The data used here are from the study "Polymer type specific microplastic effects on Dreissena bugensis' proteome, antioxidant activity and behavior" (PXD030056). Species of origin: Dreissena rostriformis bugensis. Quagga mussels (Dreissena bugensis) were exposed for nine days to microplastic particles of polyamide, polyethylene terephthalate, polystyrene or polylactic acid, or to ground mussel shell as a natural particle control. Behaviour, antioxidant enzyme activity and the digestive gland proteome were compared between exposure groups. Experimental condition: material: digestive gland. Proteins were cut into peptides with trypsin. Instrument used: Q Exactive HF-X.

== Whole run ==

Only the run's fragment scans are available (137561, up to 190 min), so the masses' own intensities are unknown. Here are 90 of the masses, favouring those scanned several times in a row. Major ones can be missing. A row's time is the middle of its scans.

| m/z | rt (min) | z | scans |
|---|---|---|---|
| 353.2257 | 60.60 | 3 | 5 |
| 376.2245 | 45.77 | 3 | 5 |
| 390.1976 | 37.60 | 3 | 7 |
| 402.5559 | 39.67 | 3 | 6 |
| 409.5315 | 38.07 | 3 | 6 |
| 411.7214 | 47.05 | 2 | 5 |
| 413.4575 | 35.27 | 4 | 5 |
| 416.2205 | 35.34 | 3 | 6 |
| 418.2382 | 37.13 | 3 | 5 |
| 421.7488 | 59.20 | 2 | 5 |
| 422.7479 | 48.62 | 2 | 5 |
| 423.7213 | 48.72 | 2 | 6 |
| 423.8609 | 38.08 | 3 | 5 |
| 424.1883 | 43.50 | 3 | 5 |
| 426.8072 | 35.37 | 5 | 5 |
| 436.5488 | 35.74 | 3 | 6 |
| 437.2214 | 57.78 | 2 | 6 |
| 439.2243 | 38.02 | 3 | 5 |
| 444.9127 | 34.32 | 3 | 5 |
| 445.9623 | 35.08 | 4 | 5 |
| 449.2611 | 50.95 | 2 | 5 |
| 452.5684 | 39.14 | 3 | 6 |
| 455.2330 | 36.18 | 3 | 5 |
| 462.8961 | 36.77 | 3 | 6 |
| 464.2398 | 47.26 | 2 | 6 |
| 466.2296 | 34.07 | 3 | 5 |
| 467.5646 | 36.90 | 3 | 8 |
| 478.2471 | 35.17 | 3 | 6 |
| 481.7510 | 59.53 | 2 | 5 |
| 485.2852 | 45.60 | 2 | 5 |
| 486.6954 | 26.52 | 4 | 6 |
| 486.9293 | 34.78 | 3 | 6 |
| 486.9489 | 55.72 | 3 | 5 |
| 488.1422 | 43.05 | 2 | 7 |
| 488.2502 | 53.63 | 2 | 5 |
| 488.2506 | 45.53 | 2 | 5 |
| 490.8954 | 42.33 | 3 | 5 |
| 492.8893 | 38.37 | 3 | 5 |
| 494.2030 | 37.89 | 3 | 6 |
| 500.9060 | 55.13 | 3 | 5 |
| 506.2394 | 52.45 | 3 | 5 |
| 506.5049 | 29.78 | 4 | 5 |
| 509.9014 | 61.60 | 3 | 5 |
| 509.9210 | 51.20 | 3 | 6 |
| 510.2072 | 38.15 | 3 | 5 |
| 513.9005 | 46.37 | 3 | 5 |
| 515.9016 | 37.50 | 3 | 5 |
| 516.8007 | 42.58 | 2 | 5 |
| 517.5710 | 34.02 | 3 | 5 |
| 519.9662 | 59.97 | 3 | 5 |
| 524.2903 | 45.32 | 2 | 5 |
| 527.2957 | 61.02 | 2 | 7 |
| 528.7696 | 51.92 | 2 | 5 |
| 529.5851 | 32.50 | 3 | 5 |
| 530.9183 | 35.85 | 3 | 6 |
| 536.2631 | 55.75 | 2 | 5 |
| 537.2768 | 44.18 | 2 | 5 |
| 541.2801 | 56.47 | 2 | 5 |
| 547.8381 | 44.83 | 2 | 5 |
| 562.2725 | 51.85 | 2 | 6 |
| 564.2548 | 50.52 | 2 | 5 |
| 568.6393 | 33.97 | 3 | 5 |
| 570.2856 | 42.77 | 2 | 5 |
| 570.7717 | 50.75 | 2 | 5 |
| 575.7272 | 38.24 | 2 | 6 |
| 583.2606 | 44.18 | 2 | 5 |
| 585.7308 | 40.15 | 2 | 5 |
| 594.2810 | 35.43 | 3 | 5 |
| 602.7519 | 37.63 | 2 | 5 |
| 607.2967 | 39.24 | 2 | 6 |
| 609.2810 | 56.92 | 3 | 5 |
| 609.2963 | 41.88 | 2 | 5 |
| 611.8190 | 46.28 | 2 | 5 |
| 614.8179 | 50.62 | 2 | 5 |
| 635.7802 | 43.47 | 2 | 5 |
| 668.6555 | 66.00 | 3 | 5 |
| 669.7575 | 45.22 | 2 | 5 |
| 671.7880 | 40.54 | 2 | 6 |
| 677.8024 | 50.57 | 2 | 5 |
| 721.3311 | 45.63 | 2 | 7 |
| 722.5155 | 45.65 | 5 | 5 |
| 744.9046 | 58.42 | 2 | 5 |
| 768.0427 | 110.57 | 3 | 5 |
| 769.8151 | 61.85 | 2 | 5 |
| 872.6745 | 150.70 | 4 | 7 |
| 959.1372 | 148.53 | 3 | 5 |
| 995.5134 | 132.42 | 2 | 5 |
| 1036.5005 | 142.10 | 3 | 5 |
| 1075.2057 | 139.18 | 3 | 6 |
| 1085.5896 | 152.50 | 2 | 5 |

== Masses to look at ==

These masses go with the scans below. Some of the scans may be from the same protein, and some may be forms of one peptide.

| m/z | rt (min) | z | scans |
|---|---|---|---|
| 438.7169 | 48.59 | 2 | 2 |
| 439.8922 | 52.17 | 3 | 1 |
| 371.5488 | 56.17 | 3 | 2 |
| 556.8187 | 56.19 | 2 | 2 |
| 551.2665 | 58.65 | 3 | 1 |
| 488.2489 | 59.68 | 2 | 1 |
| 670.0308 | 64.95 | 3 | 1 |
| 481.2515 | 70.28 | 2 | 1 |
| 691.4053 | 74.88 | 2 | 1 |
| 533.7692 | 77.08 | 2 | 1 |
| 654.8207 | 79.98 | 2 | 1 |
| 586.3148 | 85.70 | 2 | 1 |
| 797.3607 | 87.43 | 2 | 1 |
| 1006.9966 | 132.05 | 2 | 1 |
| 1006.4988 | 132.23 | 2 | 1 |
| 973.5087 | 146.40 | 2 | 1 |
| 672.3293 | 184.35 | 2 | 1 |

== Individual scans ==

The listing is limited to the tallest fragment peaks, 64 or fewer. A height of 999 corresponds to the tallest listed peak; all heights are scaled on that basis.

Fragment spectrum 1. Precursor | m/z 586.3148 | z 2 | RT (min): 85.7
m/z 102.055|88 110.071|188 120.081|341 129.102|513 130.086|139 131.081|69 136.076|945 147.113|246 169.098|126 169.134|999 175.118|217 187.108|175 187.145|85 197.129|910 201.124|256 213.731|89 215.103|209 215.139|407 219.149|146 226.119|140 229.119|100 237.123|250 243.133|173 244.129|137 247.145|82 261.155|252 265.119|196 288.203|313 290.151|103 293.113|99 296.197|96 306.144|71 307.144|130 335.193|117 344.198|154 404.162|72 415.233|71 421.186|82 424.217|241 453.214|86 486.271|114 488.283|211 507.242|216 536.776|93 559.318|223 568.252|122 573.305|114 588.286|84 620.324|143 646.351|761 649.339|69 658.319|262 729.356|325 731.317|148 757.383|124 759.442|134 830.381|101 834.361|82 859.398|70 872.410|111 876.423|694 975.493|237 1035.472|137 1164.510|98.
Candidate sequences:
#1 VPVFAAYYNK	90%
Protein: Mammalian ependymin-related protein 1-like (DPMN_088273, A0A9D4KTU5, Dreissena polymorpha)
Ions assigned: 147.11 = y1 +K, 261.16 = y2 +N, 424.22 = y3 +Y, 658.32 = y5 +AY, 729.36 = y6 +A, 876.42 = y7 +F, 975.49 = y8 +V, 536.78 = y9++ +P, 197.13 = b2 +VP, 296.20 = b3 +V, 129.10 = y1-H2O, 130.09 = y1-NH3, 244.13 = y2-NH3, 859.40 = y7-NH3, 169.13 = a2, 219.15 = int(VF-CO), 247.15 = int(VF), 290.15 = int(FAA), 306.14 = int(AAY), 344.20 = int(PVF), 415.23 = int(PVFA), 453.21 = int(FAAY), 486.27 = int(PVFAA), 120.08 = immonium F, 136.08 = immonium Y

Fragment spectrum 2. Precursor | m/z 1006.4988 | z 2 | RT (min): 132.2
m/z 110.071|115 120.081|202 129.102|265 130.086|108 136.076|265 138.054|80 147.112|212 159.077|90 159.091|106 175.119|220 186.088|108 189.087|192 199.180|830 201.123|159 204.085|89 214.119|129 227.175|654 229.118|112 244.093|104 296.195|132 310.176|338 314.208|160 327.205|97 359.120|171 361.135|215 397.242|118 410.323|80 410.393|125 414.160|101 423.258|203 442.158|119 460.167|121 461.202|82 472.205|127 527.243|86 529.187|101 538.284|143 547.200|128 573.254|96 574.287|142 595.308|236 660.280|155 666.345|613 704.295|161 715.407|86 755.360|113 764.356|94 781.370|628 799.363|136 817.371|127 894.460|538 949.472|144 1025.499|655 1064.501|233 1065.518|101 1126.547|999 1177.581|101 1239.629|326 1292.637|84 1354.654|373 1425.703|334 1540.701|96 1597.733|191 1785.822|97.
Candidate sequences:
#1 LLSTGDADLTMLDAGDIYK	99%
Protein: Transferrin-like domain-containing protein (DPMN_166622, A0A9D4IY19, Dreissena polymorpha)
Ions assigned: 147.11 = y1 +K, 310.18 = y2 +Y, 423.26 = y3 +I, 538.28 = y4 +D, 595.31 = y5 +G, 666.35 = y6 +A, 781.37 = y7 +D, 894.46 = y8 +L, 1025.50 = y9 +M, 1126.55 = y10 +T, 1239.63 = y11 +L, 1354.65 = y12 +D, 1425.70 = y13 +A, 1540.70 = y14 +D, 1597.73 = y15 +G, 799.36 = y15++, 1785.82 = y17 +ST, 227.18 = b2 +LL, 314.21 = b3 +S, 129.10 = y1-H2O, 130.09 = y1-NH3, 764.36 = y7-NH3, 296.20 = b3-H2O, 397.24 = b4-H2O, 755.36 = b8-H2O, 199.18 = a2, 159.08 = int(TG), 189.09 = int(ST), 201.12 = int(LS), 229.12 = int(DL), 244.09 = int(GDA), 359.12 = int(GDAD), 361.14 = int(STGD), 136.08 = immonium Y

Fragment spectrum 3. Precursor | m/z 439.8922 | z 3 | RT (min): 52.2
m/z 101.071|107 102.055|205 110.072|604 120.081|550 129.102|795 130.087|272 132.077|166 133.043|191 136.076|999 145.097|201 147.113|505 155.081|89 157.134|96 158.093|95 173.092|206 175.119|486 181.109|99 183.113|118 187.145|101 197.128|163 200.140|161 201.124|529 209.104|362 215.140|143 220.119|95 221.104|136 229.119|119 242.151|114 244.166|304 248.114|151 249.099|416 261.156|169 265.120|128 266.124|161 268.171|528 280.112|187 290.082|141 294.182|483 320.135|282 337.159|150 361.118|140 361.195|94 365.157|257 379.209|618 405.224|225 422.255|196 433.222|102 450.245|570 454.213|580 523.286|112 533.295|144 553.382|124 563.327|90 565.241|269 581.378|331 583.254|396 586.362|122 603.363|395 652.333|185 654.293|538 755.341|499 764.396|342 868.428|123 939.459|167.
Candidate sequences:
#1 IQHAITAEC[Carbamidomethyl]FK	99%
Protein: 3-hydroxyacyl-CoA dehydrogenase (DPMN_127829, A0A9D4GZY8, Dreissena polymorpha)
Ions assigned: 147.11 = y1 +K, 294.18 = y2 +F, 454.21 = y3 +C[Carbamidomethyl], 583.25 = y4 +E, 654.29 = y5 +A, 755.34 = y6 +T, 868.43 = y7 +I, 939.46 = y8 +A, 242.15 = b2 +IQ, 379.21 = b3 +H, 450.25 = b4 +A, 563.33 = b5 +I, 129.10 = y1-H2O, 130.09 = y1-NH3, 565.24 = y4-H2O, 361.20 = b3-H2O, 433.22 = b4-NH3, 422.26 = a4, 337.16 = int(QHA), 361.12 = int(AEC[Carbamidomethyl]), 101.07 = immonium Q, 102.06 = immonium E, 110.07 = immonium H, 120.08 = immonium F, 133.04 = immonium C(cam)

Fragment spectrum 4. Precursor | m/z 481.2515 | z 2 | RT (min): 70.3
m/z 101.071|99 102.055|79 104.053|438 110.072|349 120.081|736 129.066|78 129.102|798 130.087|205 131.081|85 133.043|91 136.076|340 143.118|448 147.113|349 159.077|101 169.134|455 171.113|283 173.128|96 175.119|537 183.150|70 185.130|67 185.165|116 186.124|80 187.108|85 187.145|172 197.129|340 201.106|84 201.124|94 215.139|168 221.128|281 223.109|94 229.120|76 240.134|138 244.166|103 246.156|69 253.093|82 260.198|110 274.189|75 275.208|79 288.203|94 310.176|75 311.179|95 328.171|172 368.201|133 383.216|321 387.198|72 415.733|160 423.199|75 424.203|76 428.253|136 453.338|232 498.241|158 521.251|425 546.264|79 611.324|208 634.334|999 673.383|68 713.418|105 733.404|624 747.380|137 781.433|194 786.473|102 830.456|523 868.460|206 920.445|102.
Candidate sequences:
#1 MPVLSC[Carbamidomethyl]VR	99%
Protein: Transferrin-like domain-containing protein (DPMN_166622, A0A9D4IY19, Dreissena polymorpha)
Ions assigned: 175.12 = y1 +R, 274.19 = y2 +V, 521.25 = y4 +SC[Carbamidomethyl], 634.33 = y5 +L, 733.40 = y6 +V, 830.46 = y7 +P, 415.73 = y7++, 328.17 = b3 +MPV, 201.11 = a2, 104.05 = immonium M, 133.04 = immonium C(cam)

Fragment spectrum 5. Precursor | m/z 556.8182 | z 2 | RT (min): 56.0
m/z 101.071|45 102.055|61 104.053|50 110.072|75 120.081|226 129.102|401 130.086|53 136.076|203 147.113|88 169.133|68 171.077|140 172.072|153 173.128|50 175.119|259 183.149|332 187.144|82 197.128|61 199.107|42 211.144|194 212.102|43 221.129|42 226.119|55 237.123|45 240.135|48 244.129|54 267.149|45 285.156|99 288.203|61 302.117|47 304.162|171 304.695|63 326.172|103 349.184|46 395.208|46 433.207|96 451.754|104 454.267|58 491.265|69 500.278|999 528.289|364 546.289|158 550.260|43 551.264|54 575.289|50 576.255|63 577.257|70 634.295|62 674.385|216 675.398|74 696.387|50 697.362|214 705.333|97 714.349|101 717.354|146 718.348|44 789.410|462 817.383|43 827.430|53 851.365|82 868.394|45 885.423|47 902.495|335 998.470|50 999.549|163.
Candidate sequences:
#1 IPLDKIEER	99%
Protein: 3-hydroxyacyl-CoA dehydrogenase (DPMN_127829, A0A9D4GZY8, Dreissena polymorpha)
Ions assigned: 175.12 = y1 +R, 304.16 = y2 +E, 433.21 = y3 +E, 546.29 = y4 +I, 674.39 = y5 +K, 789.41 = y6 +D, 395.21 = y6++, 902.50 = y7 +L, 451.75 = y7++, 999.55 = y8 +P, 500.28 = y8++, 211.14 = b2 +IP, 183.15 = a2, 244.13 = int(DK), 326.17 = int(PLD), 454.27 = int(PLDK), 102.06 = immonium E

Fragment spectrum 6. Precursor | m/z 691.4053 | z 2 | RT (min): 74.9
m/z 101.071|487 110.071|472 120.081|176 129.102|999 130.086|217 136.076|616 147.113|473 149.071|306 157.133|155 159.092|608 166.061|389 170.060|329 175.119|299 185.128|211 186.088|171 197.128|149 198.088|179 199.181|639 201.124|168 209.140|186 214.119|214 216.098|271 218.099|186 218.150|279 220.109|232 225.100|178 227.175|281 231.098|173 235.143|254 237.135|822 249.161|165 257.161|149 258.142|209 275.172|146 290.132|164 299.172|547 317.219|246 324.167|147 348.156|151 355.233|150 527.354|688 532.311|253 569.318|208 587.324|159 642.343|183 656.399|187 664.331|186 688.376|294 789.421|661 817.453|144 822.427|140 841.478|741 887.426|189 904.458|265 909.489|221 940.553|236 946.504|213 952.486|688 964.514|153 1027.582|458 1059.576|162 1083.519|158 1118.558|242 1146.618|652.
Candidate sequences:
#1 LLQSVGQEPIVAK	99%
Protein: 3-hydroxyacyl-CoA dehydrogenase (DPMN_127829, A0A9D4GZY8, Dreissena polymorpha)
Ions assigned: 147.11 = y1 +K, 218.15 = y2 +A, 317.22 = y3 +V, 527.35 = y5 +PI, 656.40 = y6 +E, 841.48 = y8 +GQ, 940.55 = y9 +V, 1027.58 = y10 +S, 227.18 = b2 +LL, 355.23 = b3 +Q, 129.10 = y1-H2O, 130.09 = y1-NH3, 201.12 = y2-NH3, 569.32 = y11-H2O++, 199.18 = a2, 101.07 = immonium Q

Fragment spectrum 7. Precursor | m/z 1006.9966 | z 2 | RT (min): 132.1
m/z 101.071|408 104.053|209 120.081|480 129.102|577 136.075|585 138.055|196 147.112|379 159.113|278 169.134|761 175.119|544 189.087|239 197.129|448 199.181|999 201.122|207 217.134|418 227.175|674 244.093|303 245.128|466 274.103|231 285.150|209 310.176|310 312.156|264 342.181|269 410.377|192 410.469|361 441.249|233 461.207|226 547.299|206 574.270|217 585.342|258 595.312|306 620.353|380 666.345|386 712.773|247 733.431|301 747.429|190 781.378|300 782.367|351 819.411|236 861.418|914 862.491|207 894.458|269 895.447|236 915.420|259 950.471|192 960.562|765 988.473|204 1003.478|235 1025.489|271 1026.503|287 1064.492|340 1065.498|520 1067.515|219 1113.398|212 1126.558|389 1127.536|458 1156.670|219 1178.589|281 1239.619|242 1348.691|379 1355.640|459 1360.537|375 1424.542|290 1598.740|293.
Candidate sequences:
#1 LLSTGDADLTMLDAGDIYK selected as M+1	99%
Protein: Transferrin-like domain-containing protein (DPMN_166622, A0A9D4IY19, Dreissena polymorpha)
Ions assigned: 147.11 = y1 +K, 310.18 = y2 +Y, 595.31 = y5 +GDI, 666.35 = y6 +A, 781.38 = y7 +D, 894.46 = y8 +L, 1025.49 = y9 +M, 1126.56 = y10 +T, 1239.62 = y11 +L, 227.18 = b2 +LL, 129.10 = y1-H2O, 199.18 = a2, 244.09 = int(GDA), 274.10 = int(TGD), 461.21 = int(DLTM), 104.05 = immonium M, 136.08 = immonium Y

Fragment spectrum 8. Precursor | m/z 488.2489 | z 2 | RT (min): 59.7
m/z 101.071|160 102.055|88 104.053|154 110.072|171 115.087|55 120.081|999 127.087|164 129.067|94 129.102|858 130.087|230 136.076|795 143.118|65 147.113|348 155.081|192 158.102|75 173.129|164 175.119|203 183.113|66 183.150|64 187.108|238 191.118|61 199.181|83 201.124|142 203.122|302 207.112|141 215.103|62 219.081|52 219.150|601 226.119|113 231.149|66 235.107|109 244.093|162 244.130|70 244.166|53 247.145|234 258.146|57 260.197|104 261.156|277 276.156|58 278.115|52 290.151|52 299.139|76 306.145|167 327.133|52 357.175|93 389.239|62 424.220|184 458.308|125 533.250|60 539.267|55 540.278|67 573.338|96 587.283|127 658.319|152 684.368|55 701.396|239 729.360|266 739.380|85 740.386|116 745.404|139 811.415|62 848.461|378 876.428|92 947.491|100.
Compared with scan 1, this peptide measures about 196.13 Da lighter. Shared peaks include that scan's y1, y2, y3, y5, y6 and y7.
Candidate sequences:
#1 VFAAYYNK	99%
Protein: Mammalian ependymin-related protein 1-like (DPMN_088273, A0A9D4KTU5, Dreissena polymorpha)
Ions assigned: 147.11 = y1 +K, 261.16 = y2 +N, 424.22 = y3 +Y, 587.28 = y4 +Y, 658.32 = y5 +A, 729.36 = y6 +A, 876.43 = y7 +F, 247.15 = b2 +VF, 129.10 = y1-H2O, 130.09 = y1-NH3, 244.13 = y2-NH3, 219.15 = a2, 207.11 = int(AY-CO), 235.11 = int(AY), 278.12 = int(YN), 290.15 = int(FAA), 299.14 = int(YY-CO), 306.15 = int(AAY), 327.13 = int(YY), 120.08 = immonium F, 136.08 = immonium Y

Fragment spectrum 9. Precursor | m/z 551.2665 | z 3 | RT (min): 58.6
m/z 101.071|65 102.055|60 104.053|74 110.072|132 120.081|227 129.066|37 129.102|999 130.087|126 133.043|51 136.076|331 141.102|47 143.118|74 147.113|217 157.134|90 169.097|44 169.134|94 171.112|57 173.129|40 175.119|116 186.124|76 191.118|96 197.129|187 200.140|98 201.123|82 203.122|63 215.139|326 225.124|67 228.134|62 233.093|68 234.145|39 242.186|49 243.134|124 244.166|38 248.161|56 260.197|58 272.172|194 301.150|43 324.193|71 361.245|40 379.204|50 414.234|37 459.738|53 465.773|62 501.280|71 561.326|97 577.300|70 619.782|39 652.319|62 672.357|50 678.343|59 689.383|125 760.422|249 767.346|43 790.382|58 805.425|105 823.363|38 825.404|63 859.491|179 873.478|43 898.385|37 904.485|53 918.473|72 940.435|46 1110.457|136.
Candidate sequences:
#1 GKDIKPDMDC[Carbamidomethyl]IMTK	99%
Protein: Transferrin-like domain-containing protein (DPMN_166622, A0A9D4IY19, Dreissena polymorpha)
Ions assigned: 147.11 = y1 +K, 248.16 = y2 +T, 379.20 = y3 +M, 652.32 = y5 +C[Carbamidomethyl]I, 767.35 = y6 +D, 898.39 = y7 +M, 1110.46 = y9 +PD, 619.78 = y10++ +K, 186.12 = b2 +GK, 301.15 = b3 +D, 414.23 = b4 +I, 129.10 = y1-H2O, 130.09 = y1-NH3, 169.10 = b2-NH3, 104.05 = immonium M, 133.04 = immonium C(cam)

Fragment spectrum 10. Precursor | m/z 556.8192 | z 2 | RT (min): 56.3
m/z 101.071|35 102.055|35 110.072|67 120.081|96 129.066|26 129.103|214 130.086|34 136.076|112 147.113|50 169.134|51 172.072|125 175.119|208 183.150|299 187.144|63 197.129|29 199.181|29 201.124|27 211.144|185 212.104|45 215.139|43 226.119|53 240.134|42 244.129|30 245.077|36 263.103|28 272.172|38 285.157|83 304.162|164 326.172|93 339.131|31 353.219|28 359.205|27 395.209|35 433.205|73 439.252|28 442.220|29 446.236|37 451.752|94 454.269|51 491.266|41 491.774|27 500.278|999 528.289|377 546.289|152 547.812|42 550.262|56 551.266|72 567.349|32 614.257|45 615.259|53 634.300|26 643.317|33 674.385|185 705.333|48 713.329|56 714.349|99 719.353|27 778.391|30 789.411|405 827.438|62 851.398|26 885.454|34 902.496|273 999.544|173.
Same precursor as scan 5 and at about the same time. Shared peaks include that scan's y4, y5, y6, y6++, y7, y7++, y8 and y8++.
Candidate sequences:
#1 IPLDKIEER	99%
Protein: 3-hydroxyacyl-CoA dehydrogenase (DPMN_127829, A0A9D4GZY8, Dreissena polymorpha)
Ions assigned: 175.12 = y1 +R, 304.16 = y2 +E, 433.21 = y3 +E, 546.29 = y4 +I, 674.39 = y5 +K, 789.41 = y6 +D, 395.21 = y6++, 902.50 = y7 +L, 451.75 = y7++, 999.54 = y8 +P, 500.28 = y8++, 211.14 = b2 +IP, 439.25 = b4 +LD, 567.35 = b5 +K, 183.15 = a2, 547.81 = p-H2O++, 244.13 = int(DK), 326.17 = int(PLD), 454.27 = int(PLDK), 102.06 = immonium E

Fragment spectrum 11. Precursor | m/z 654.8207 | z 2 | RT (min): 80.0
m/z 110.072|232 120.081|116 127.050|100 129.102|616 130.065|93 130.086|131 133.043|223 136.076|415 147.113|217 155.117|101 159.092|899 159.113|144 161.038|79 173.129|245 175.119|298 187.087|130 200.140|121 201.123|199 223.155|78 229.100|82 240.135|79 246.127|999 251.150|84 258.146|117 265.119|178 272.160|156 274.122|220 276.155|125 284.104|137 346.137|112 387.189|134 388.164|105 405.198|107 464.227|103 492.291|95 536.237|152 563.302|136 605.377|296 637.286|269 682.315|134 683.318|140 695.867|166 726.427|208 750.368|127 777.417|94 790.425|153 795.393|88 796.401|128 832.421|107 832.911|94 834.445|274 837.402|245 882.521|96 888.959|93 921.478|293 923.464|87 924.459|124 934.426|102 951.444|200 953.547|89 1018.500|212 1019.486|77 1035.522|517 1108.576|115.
Candidate sequences:
#1 C[Carbamidomethyl]LNSGGDIAFVR	99%
Protein: Transferrin-like domain-containing protein (DPMN_166622, A0A9D4IY19, Dreissena polymorpha)
Ions assigned: 175.12 = y1 +R, 492.29 = y4 +AFV, 605.38 = y5 +I, 834.45 = y8 +GGD, 921.48 = y9 +S, 1035.52 = y10 +N, 274.12 = b2 +C[Carbamidomethyl]L, 388.16 = b3 +N, 1018.50 = y10-NH3, 133.04 = a1, 246.13 = a2, 120.08 = immonium F
Probably mixed in: GDWNSLTMEEK, charge 2, m/z 655.29; its peaks: 147.11 = y1, 276.16 = y2, 405.20 = y3, 536.24 = y4, 637.29 = y5, 750.37 = y6, 837.40 = y7, 951.44 = y8

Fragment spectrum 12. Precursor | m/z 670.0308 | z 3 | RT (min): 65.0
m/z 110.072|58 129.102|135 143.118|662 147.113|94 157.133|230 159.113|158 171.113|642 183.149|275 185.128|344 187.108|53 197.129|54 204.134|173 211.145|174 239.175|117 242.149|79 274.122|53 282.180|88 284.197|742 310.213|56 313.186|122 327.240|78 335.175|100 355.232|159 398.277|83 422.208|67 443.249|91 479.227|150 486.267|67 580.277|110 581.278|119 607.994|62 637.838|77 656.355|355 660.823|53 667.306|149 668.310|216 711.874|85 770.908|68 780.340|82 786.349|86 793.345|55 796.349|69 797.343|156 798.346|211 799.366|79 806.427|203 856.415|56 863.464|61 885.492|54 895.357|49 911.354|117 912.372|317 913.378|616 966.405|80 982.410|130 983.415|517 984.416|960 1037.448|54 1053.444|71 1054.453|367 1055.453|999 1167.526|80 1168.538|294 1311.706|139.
Candidate sequences: unknown

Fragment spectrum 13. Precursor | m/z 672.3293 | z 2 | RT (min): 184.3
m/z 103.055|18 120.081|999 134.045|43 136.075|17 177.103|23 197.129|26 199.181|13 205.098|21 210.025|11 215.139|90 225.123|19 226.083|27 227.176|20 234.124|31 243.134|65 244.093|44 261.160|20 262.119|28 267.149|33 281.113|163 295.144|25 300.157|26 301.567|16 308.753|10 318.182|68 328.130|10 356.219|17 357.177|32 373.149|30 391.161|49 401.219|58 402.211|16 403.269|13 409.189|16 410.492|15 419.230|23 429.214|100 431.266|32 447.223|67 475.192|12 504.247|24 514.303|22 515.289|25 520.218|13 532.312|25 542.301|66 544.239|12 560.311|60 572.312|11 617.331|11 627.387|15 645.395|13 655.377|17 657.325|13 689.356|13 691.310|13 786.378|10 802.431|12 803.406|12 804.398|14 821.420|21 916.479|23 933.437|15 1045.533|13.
Candidate sequences:
#1 EIGFLIENFFD	99%
Protein: Mammalian ependymin-related protein 1-like (DPMN_088273, A0A9D4KTU5, Dreissena polymorpha)
Ions assigned: 134.05 = y1 +D, 281.11 = y2 +F, 243.13 = b2 +EI, 300.16 = b3 +G, 447.22 = b4 +F, 560.31 = b5 +L, 802.43 = b7 +IE, 916.48 = b8 +N, 225.12 = b2-H2O, 429.21 = b4-H2O, 542.30 = b5-H2O, 655.38 = b6-H2O, 1045.53 = b9-H2O, 215.14 = a2, 419.23 = a4, 532.31 = a5, 177.10 = int(GF-CO), 199.18 = int(LI-CO), 205.10 = int(GF), 226.08 = int(EN-H2O), 227.18 = int(LI), 234.12 = int(NF-CO), 244.09 = int(EN), 261.16 = int(FL), 262.12 = int(NF), 267.15 = int(FF-CO), 295.14 = int(FF), 318.18 = int(IGF), 356.22 = int(LIE), 357.18 = int(IEN), 373.15 = int(ENF-H2O), 391.16 = int(ENF), 409.19 = int(NFF), 431.27 = int(IGFL), 504.25 = int(IENF), 120.08 = immonium F

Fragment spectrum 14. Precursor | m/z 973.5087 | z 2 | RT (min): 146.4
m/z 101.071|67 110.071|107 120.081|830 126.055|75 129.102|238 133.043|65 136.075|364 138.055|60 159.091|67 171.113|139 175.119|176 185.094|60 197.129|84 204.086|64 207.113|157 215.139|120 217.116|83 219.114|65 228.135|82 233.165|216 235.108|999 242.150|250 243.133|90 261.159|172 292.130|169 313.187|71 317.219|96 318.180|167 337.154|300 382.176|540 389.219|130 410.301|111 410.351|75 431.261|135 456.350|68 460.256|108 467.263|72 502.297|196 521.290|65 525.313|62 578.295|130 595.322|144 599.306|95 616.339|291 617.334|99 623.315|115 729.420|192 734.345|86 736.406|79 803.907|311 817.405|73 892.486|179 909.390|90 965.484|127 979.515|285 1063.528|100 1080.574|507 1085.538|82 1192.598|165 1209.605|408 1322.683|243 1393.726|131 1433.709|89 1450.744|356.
Candidate sequences:
#1 YAFLGALETSYLNANGLK selected as M+1	99%
Protein: 3-hydroxyacyl-CoA dehydrogenase (DPMN_127829, A0A9D4GZY8, Dreissena polymorpha)
Ions assigned: 317.22 = y3 +GLK, 431.26 = y4 +N, 502.30 = y5 +A, 616.34 = y6 +N, 729.42 = y7 +L, 892.49 = y8 +Y, 979.52 = y9 +S, 1080.57 = y10 +T, 1209.61 = y11 +E, 1322.68 = y12 +L, 1393.73 = y13 +A, 1450.74 = y14 +G, 235.11 = b2 +YA, 382.18 = b3 +F, 623.32 = b6 +LGA, 736.41 = b7 +L, 129.10 = y1-H2O, 599.31 = y6-NH3, 1063.53 = y10-NH3, 1192.60 = y11-NH3, 1433.71 = y14-NH3, 207.11 = a2, 595.32 = a6, 171.11 = int(LG), 215.14 = int(LE-CO), 219.11 = int(AF), 228.14 = int(LN), 233.17 = int(FL-CO), 242.15 = int(LGA), 243.13 = int(LE), 261.16 = int(FL), 318.18 = int(FLG), 389.22 = int(AFLG), 120.08 = immonium F, 136.08 = immonium Y

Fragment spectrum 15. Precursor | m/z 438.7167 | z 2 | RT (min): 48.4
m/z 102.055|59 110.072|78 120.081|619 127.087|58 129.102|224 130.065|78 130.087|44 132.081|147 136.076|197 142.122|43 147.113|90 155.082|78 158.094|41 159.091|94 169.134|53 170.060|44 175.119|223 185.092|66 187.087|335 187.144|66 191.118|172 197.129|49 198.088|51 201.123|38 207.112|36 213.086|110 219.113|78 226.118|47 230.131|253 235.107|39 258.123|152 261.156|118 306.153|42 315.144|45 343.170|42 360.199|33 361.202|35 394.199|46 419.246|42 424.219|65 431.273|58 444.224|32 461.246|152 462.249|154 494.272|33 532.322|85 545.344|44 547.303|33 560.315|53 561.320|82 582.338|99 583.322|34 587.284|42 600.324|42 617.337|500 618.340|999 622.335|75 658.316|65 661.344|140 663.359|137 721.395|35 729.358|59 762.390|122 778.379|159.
Compared with scan 8, the neutral mass is about 99.06 Da lighter. Shared peaks include scan 8's y1, y2, y3, y4, y5 and y6.
Candidate sequences:
#1 FAAYYNK	95%
Protein: Mammalian ependymin-related protein 1-like (DPMN_088273, A0A9D4KTU5, Dreissena polymorpha)
Ions assigned: 147.11 = y1 +K, 261.16 = y2 +N, 424.22 = y3 +Y, 587.28 = y4 +Y, 658.32 = y5 +A, 729.36 = y6 +A, 219.11 = b2 +FA, 129.10 = y1-H2O, 130.09 = y1-NH3, 191.12 = a2, 120.08 = immonium F, 136.08 = immonium Y

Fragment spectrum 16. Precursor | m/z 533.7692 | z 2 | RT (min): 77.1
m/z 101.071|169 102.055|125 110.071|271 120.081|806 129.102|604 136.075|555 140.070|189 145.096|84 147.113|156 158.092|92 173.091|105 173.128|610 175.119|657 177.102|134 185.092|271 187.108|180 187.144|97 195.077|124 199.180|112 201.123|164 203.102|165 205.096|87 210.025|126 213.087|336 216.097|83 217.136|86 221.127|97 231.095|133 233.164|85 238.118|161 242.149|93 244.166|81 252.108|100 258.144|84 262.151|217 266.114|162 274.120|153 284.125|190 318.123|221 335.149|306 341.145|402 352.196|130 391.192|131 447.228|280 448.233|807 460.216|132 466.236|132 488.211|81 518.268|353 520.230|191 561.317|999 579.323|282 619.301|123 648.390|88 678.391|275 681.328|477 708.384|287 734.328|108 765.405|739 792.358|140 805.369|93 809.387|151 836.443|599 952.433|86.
Candidate sequences:
#1 ETAGFIIC[Carbamidomethyl]R	99%
Protein: 3-hydroxyacyl-CoA dehydrogenase (DPMN_127829, A0A9D4GZY8, Dreissena polymorpha)
Ions assigned: 175.12 = y1 +R, 335.15 = y2 +C[Carbamidomethyl], 448.23 = y3 +I, 561.32 = y4 +I, 708.38 = y5 +F, 765.41 = y6 +G, 836.44 = y7 +A, 231.10 = b2 +ET, 619.30 = b6, 158.09 = y1-NH3, 318.12 = y2-NH3, 213.09 = b2-H2O, 284.13 = b3-H2O, 341.15 = b4-H2O, 488.21 = b5-H2O, 102.06 = a1, 203.10 = a2, 145.10 = int(TA-CO), 173.09 = int(TA), 177.10 = int(GF-CO), 205.10 = int(GF), 274.12 = int(IC[Carbamidomethyl]), 120.08 = immonium F

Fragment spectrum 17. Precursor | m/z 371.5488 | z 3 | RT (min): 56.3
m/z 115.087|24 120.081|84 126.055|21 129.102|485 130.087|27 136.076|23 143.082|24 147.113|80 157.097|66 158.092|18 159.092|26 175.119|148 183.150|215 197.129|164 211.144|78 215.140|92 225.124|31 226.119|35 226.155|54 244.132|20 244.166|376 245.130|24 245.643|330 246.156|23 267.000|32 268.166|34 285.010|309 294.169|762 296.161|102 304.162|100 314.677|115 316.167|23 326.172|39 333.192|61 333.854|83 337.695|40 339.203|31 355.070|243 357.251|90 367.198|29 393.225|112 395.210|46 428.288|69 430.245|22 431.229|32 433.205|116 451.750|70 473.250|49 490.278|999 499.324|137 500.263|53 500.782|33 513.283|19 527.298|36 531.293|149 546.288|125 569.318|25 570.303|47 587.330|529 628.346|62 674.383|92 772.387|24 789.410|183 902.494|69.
The same neutral mass as scan 10, at another charge and at about the same time. Recurring here: scan 10's y2, y3, y4, y5, y6, y6++, y7 and y7++.
Candidate sequences:
#1 IPLDKIEER	99%
Protein: 3-hydroxyacyl-CoA dehydrogenase (DPMN_127829, A0A9D4GZY8, Dreissena polymorpha)
Ions assigned: 175.12 = y1 +R, 304.16 = y2 +E, 433.21 = y3 +E, 546.29 = y4 +I, 674.38 = y5 +K, 337.70 = y5++, 789.41 = y6 +D, 395.21 = y6++, 902.49 = y7 +L, 451.75 = y7++, 333.85 = y8+++ +P, 211.14 = b2 +IP, 158.09 = y1-NH3, 772.39 = y6-NH3, 183.15 = a2

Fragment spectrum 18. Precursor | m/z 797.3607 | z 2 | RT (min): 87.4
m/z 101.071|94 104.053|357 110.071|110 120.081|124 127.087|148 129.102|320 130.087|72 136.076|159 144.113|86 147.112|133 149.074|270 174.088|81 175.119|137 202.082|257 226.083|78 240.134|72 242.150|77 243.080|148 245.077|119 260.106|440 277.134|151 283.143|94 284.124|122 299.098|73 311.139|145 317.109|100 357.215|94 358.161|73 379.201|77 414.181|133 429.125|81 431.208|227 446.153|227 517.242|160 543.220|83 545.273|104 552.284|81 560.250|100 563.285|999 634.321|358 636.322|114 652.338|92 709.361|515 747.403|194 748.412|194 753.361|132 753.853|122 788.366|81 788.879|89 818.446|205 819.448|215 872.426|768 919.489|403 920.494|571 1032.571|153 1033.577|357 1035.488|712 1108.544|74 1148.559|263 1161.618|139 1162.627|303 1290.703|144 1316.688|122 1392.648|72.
Candidate sequences:
#1 NSDELYYGTTGAFR	99%
Protein: Transferrin-like domain-containing protein (DPMN_166622, A0A9D4IY19, Dreissena polymorpha)
Ions assigned: 175.12 = y1 +R, 652.34 = y6, 709.36 = y7 +G, 872.43 = y8 +Y, 1035.49 = y9 +Y, 1392.65 = y12 +DEL, 202.08 = b2 +NS, 317.11 = b3 +D, 446.15 = b4 +E, 299.10 = b3-H2O, 429.13 = b4-NH3, 174.09 = a2, 358.16 = int(DEL), 120.08 = immonium F, 136.08 = immonium Y

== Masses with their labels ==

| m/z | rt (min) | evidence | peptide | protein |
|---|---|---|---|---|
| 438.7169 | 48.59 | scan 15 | FAAYYNK | Mammalian ependymin-related protein 1-like (A0A9D4KTU5) |
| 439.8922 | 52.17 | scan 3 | IQHAITAEC[Carbamidomethyl]FK | 3-hydroxyacyl-CoA dehydrogenase (A0A9D4GZY8) |
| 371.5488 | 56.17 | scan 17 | IPLDKIEER | 3-hydroxyacyl-CoA dehydrogenase (A0A9D4GZY8) |
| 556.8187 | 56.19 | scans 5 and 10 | IPLDKIEER | 3-hydroxyacyl-CoA dehydrogenase (A0A9D4GZY8) |
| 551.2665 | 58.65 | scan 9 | GKDIKPDMDC[Carbamidomethyl]IMTK | Transferrin-like domain-containing protein (A0A9D4IY19) |
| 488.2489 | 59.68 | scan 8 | VFAAYYNK | Mammalian ependymin-related protein 1-like (A0A9D4KTU5) |
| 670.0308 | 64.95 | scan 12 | unknown | - |
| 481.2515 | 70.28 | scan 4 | MPVLSC[Carbamidomethyl]VR | Transferrin-like domain-containing protein (A0A9D4IY19) |
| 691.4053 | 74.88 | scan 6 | LLQSVGQEPIVAK | 3-hydroxyacyl-CoA dehydrogenase (A0A9D4GZY8) |
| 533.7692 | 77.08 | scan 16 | ETAGFIIC[Carbamidomethyl]R | 3-hydroxyacyl-CoA dehydrogenase (A0A9D4GZY8) |
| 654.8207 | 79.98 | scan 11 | C[Carbamidomethyl]LNSGGDIAFVR | Transferrin-like domain-containing protein (A0A9D4IY19) |
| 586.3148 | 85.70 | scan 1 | VPVFAAYYNK | Mammalian ependymin-related protein 1-like (A0A9D4KTU5) |
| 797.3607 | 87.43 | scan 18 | NSDELYYGTTGAFR | Transferrin-like domain-containing protein (A0A9D4IY19) |
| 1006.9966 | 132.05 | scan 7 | LLSTGDADLTMLDAGDIYK selected as M+1 | Transferrin-like domain-containing protein (A0A9D4IY19) |
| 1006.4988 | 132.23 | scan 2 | LLSTGDADLTMLDAGDIYK | Transferrin-like domain-containing protein (A0A9D4IY19) |
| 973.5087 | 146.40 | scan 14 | YAFLGALETSYLNANGLK selected as M+1 | 3-hydroxyacyl-CoA dehydrogenase (A0A9D4GZY8) |
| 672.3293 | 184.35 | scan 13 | EIGFLIENFFD | Mammalian ependymin-related protein 1-like (A0A9D4KTU5) |

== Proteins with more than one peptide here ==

- Scans 1, 8, 13 and 15: 4 peptides of Mammalian ependymin-related protein 1-like (DPMN_088273, A0A9D4KTU5, Dreissena polymorpha). These scans cover residues 153-173 of its 193 residues.
- Scans 2, 4, 7, 9, 11 and 18: 5 peptides of Transferrin-like domain-containing protein (DPMN_166622, A0A9D4IY19, Dreissena polymorpha). These scans cover residues 59-66, 231-242, 399-412, 420-438 and 559-572 of its 750 residues.
- Scans 3, 5, 6, 10, 14, 16 and 17: 5 peptides of 3-hydroxyacyl-CoA dehydrogenase (DPMN_127829, A0A9D4GZY8, Dreissena polymorpha). These scans cover residues 170-182, 184-203, 227-244 and 283-291 of its 308 residues.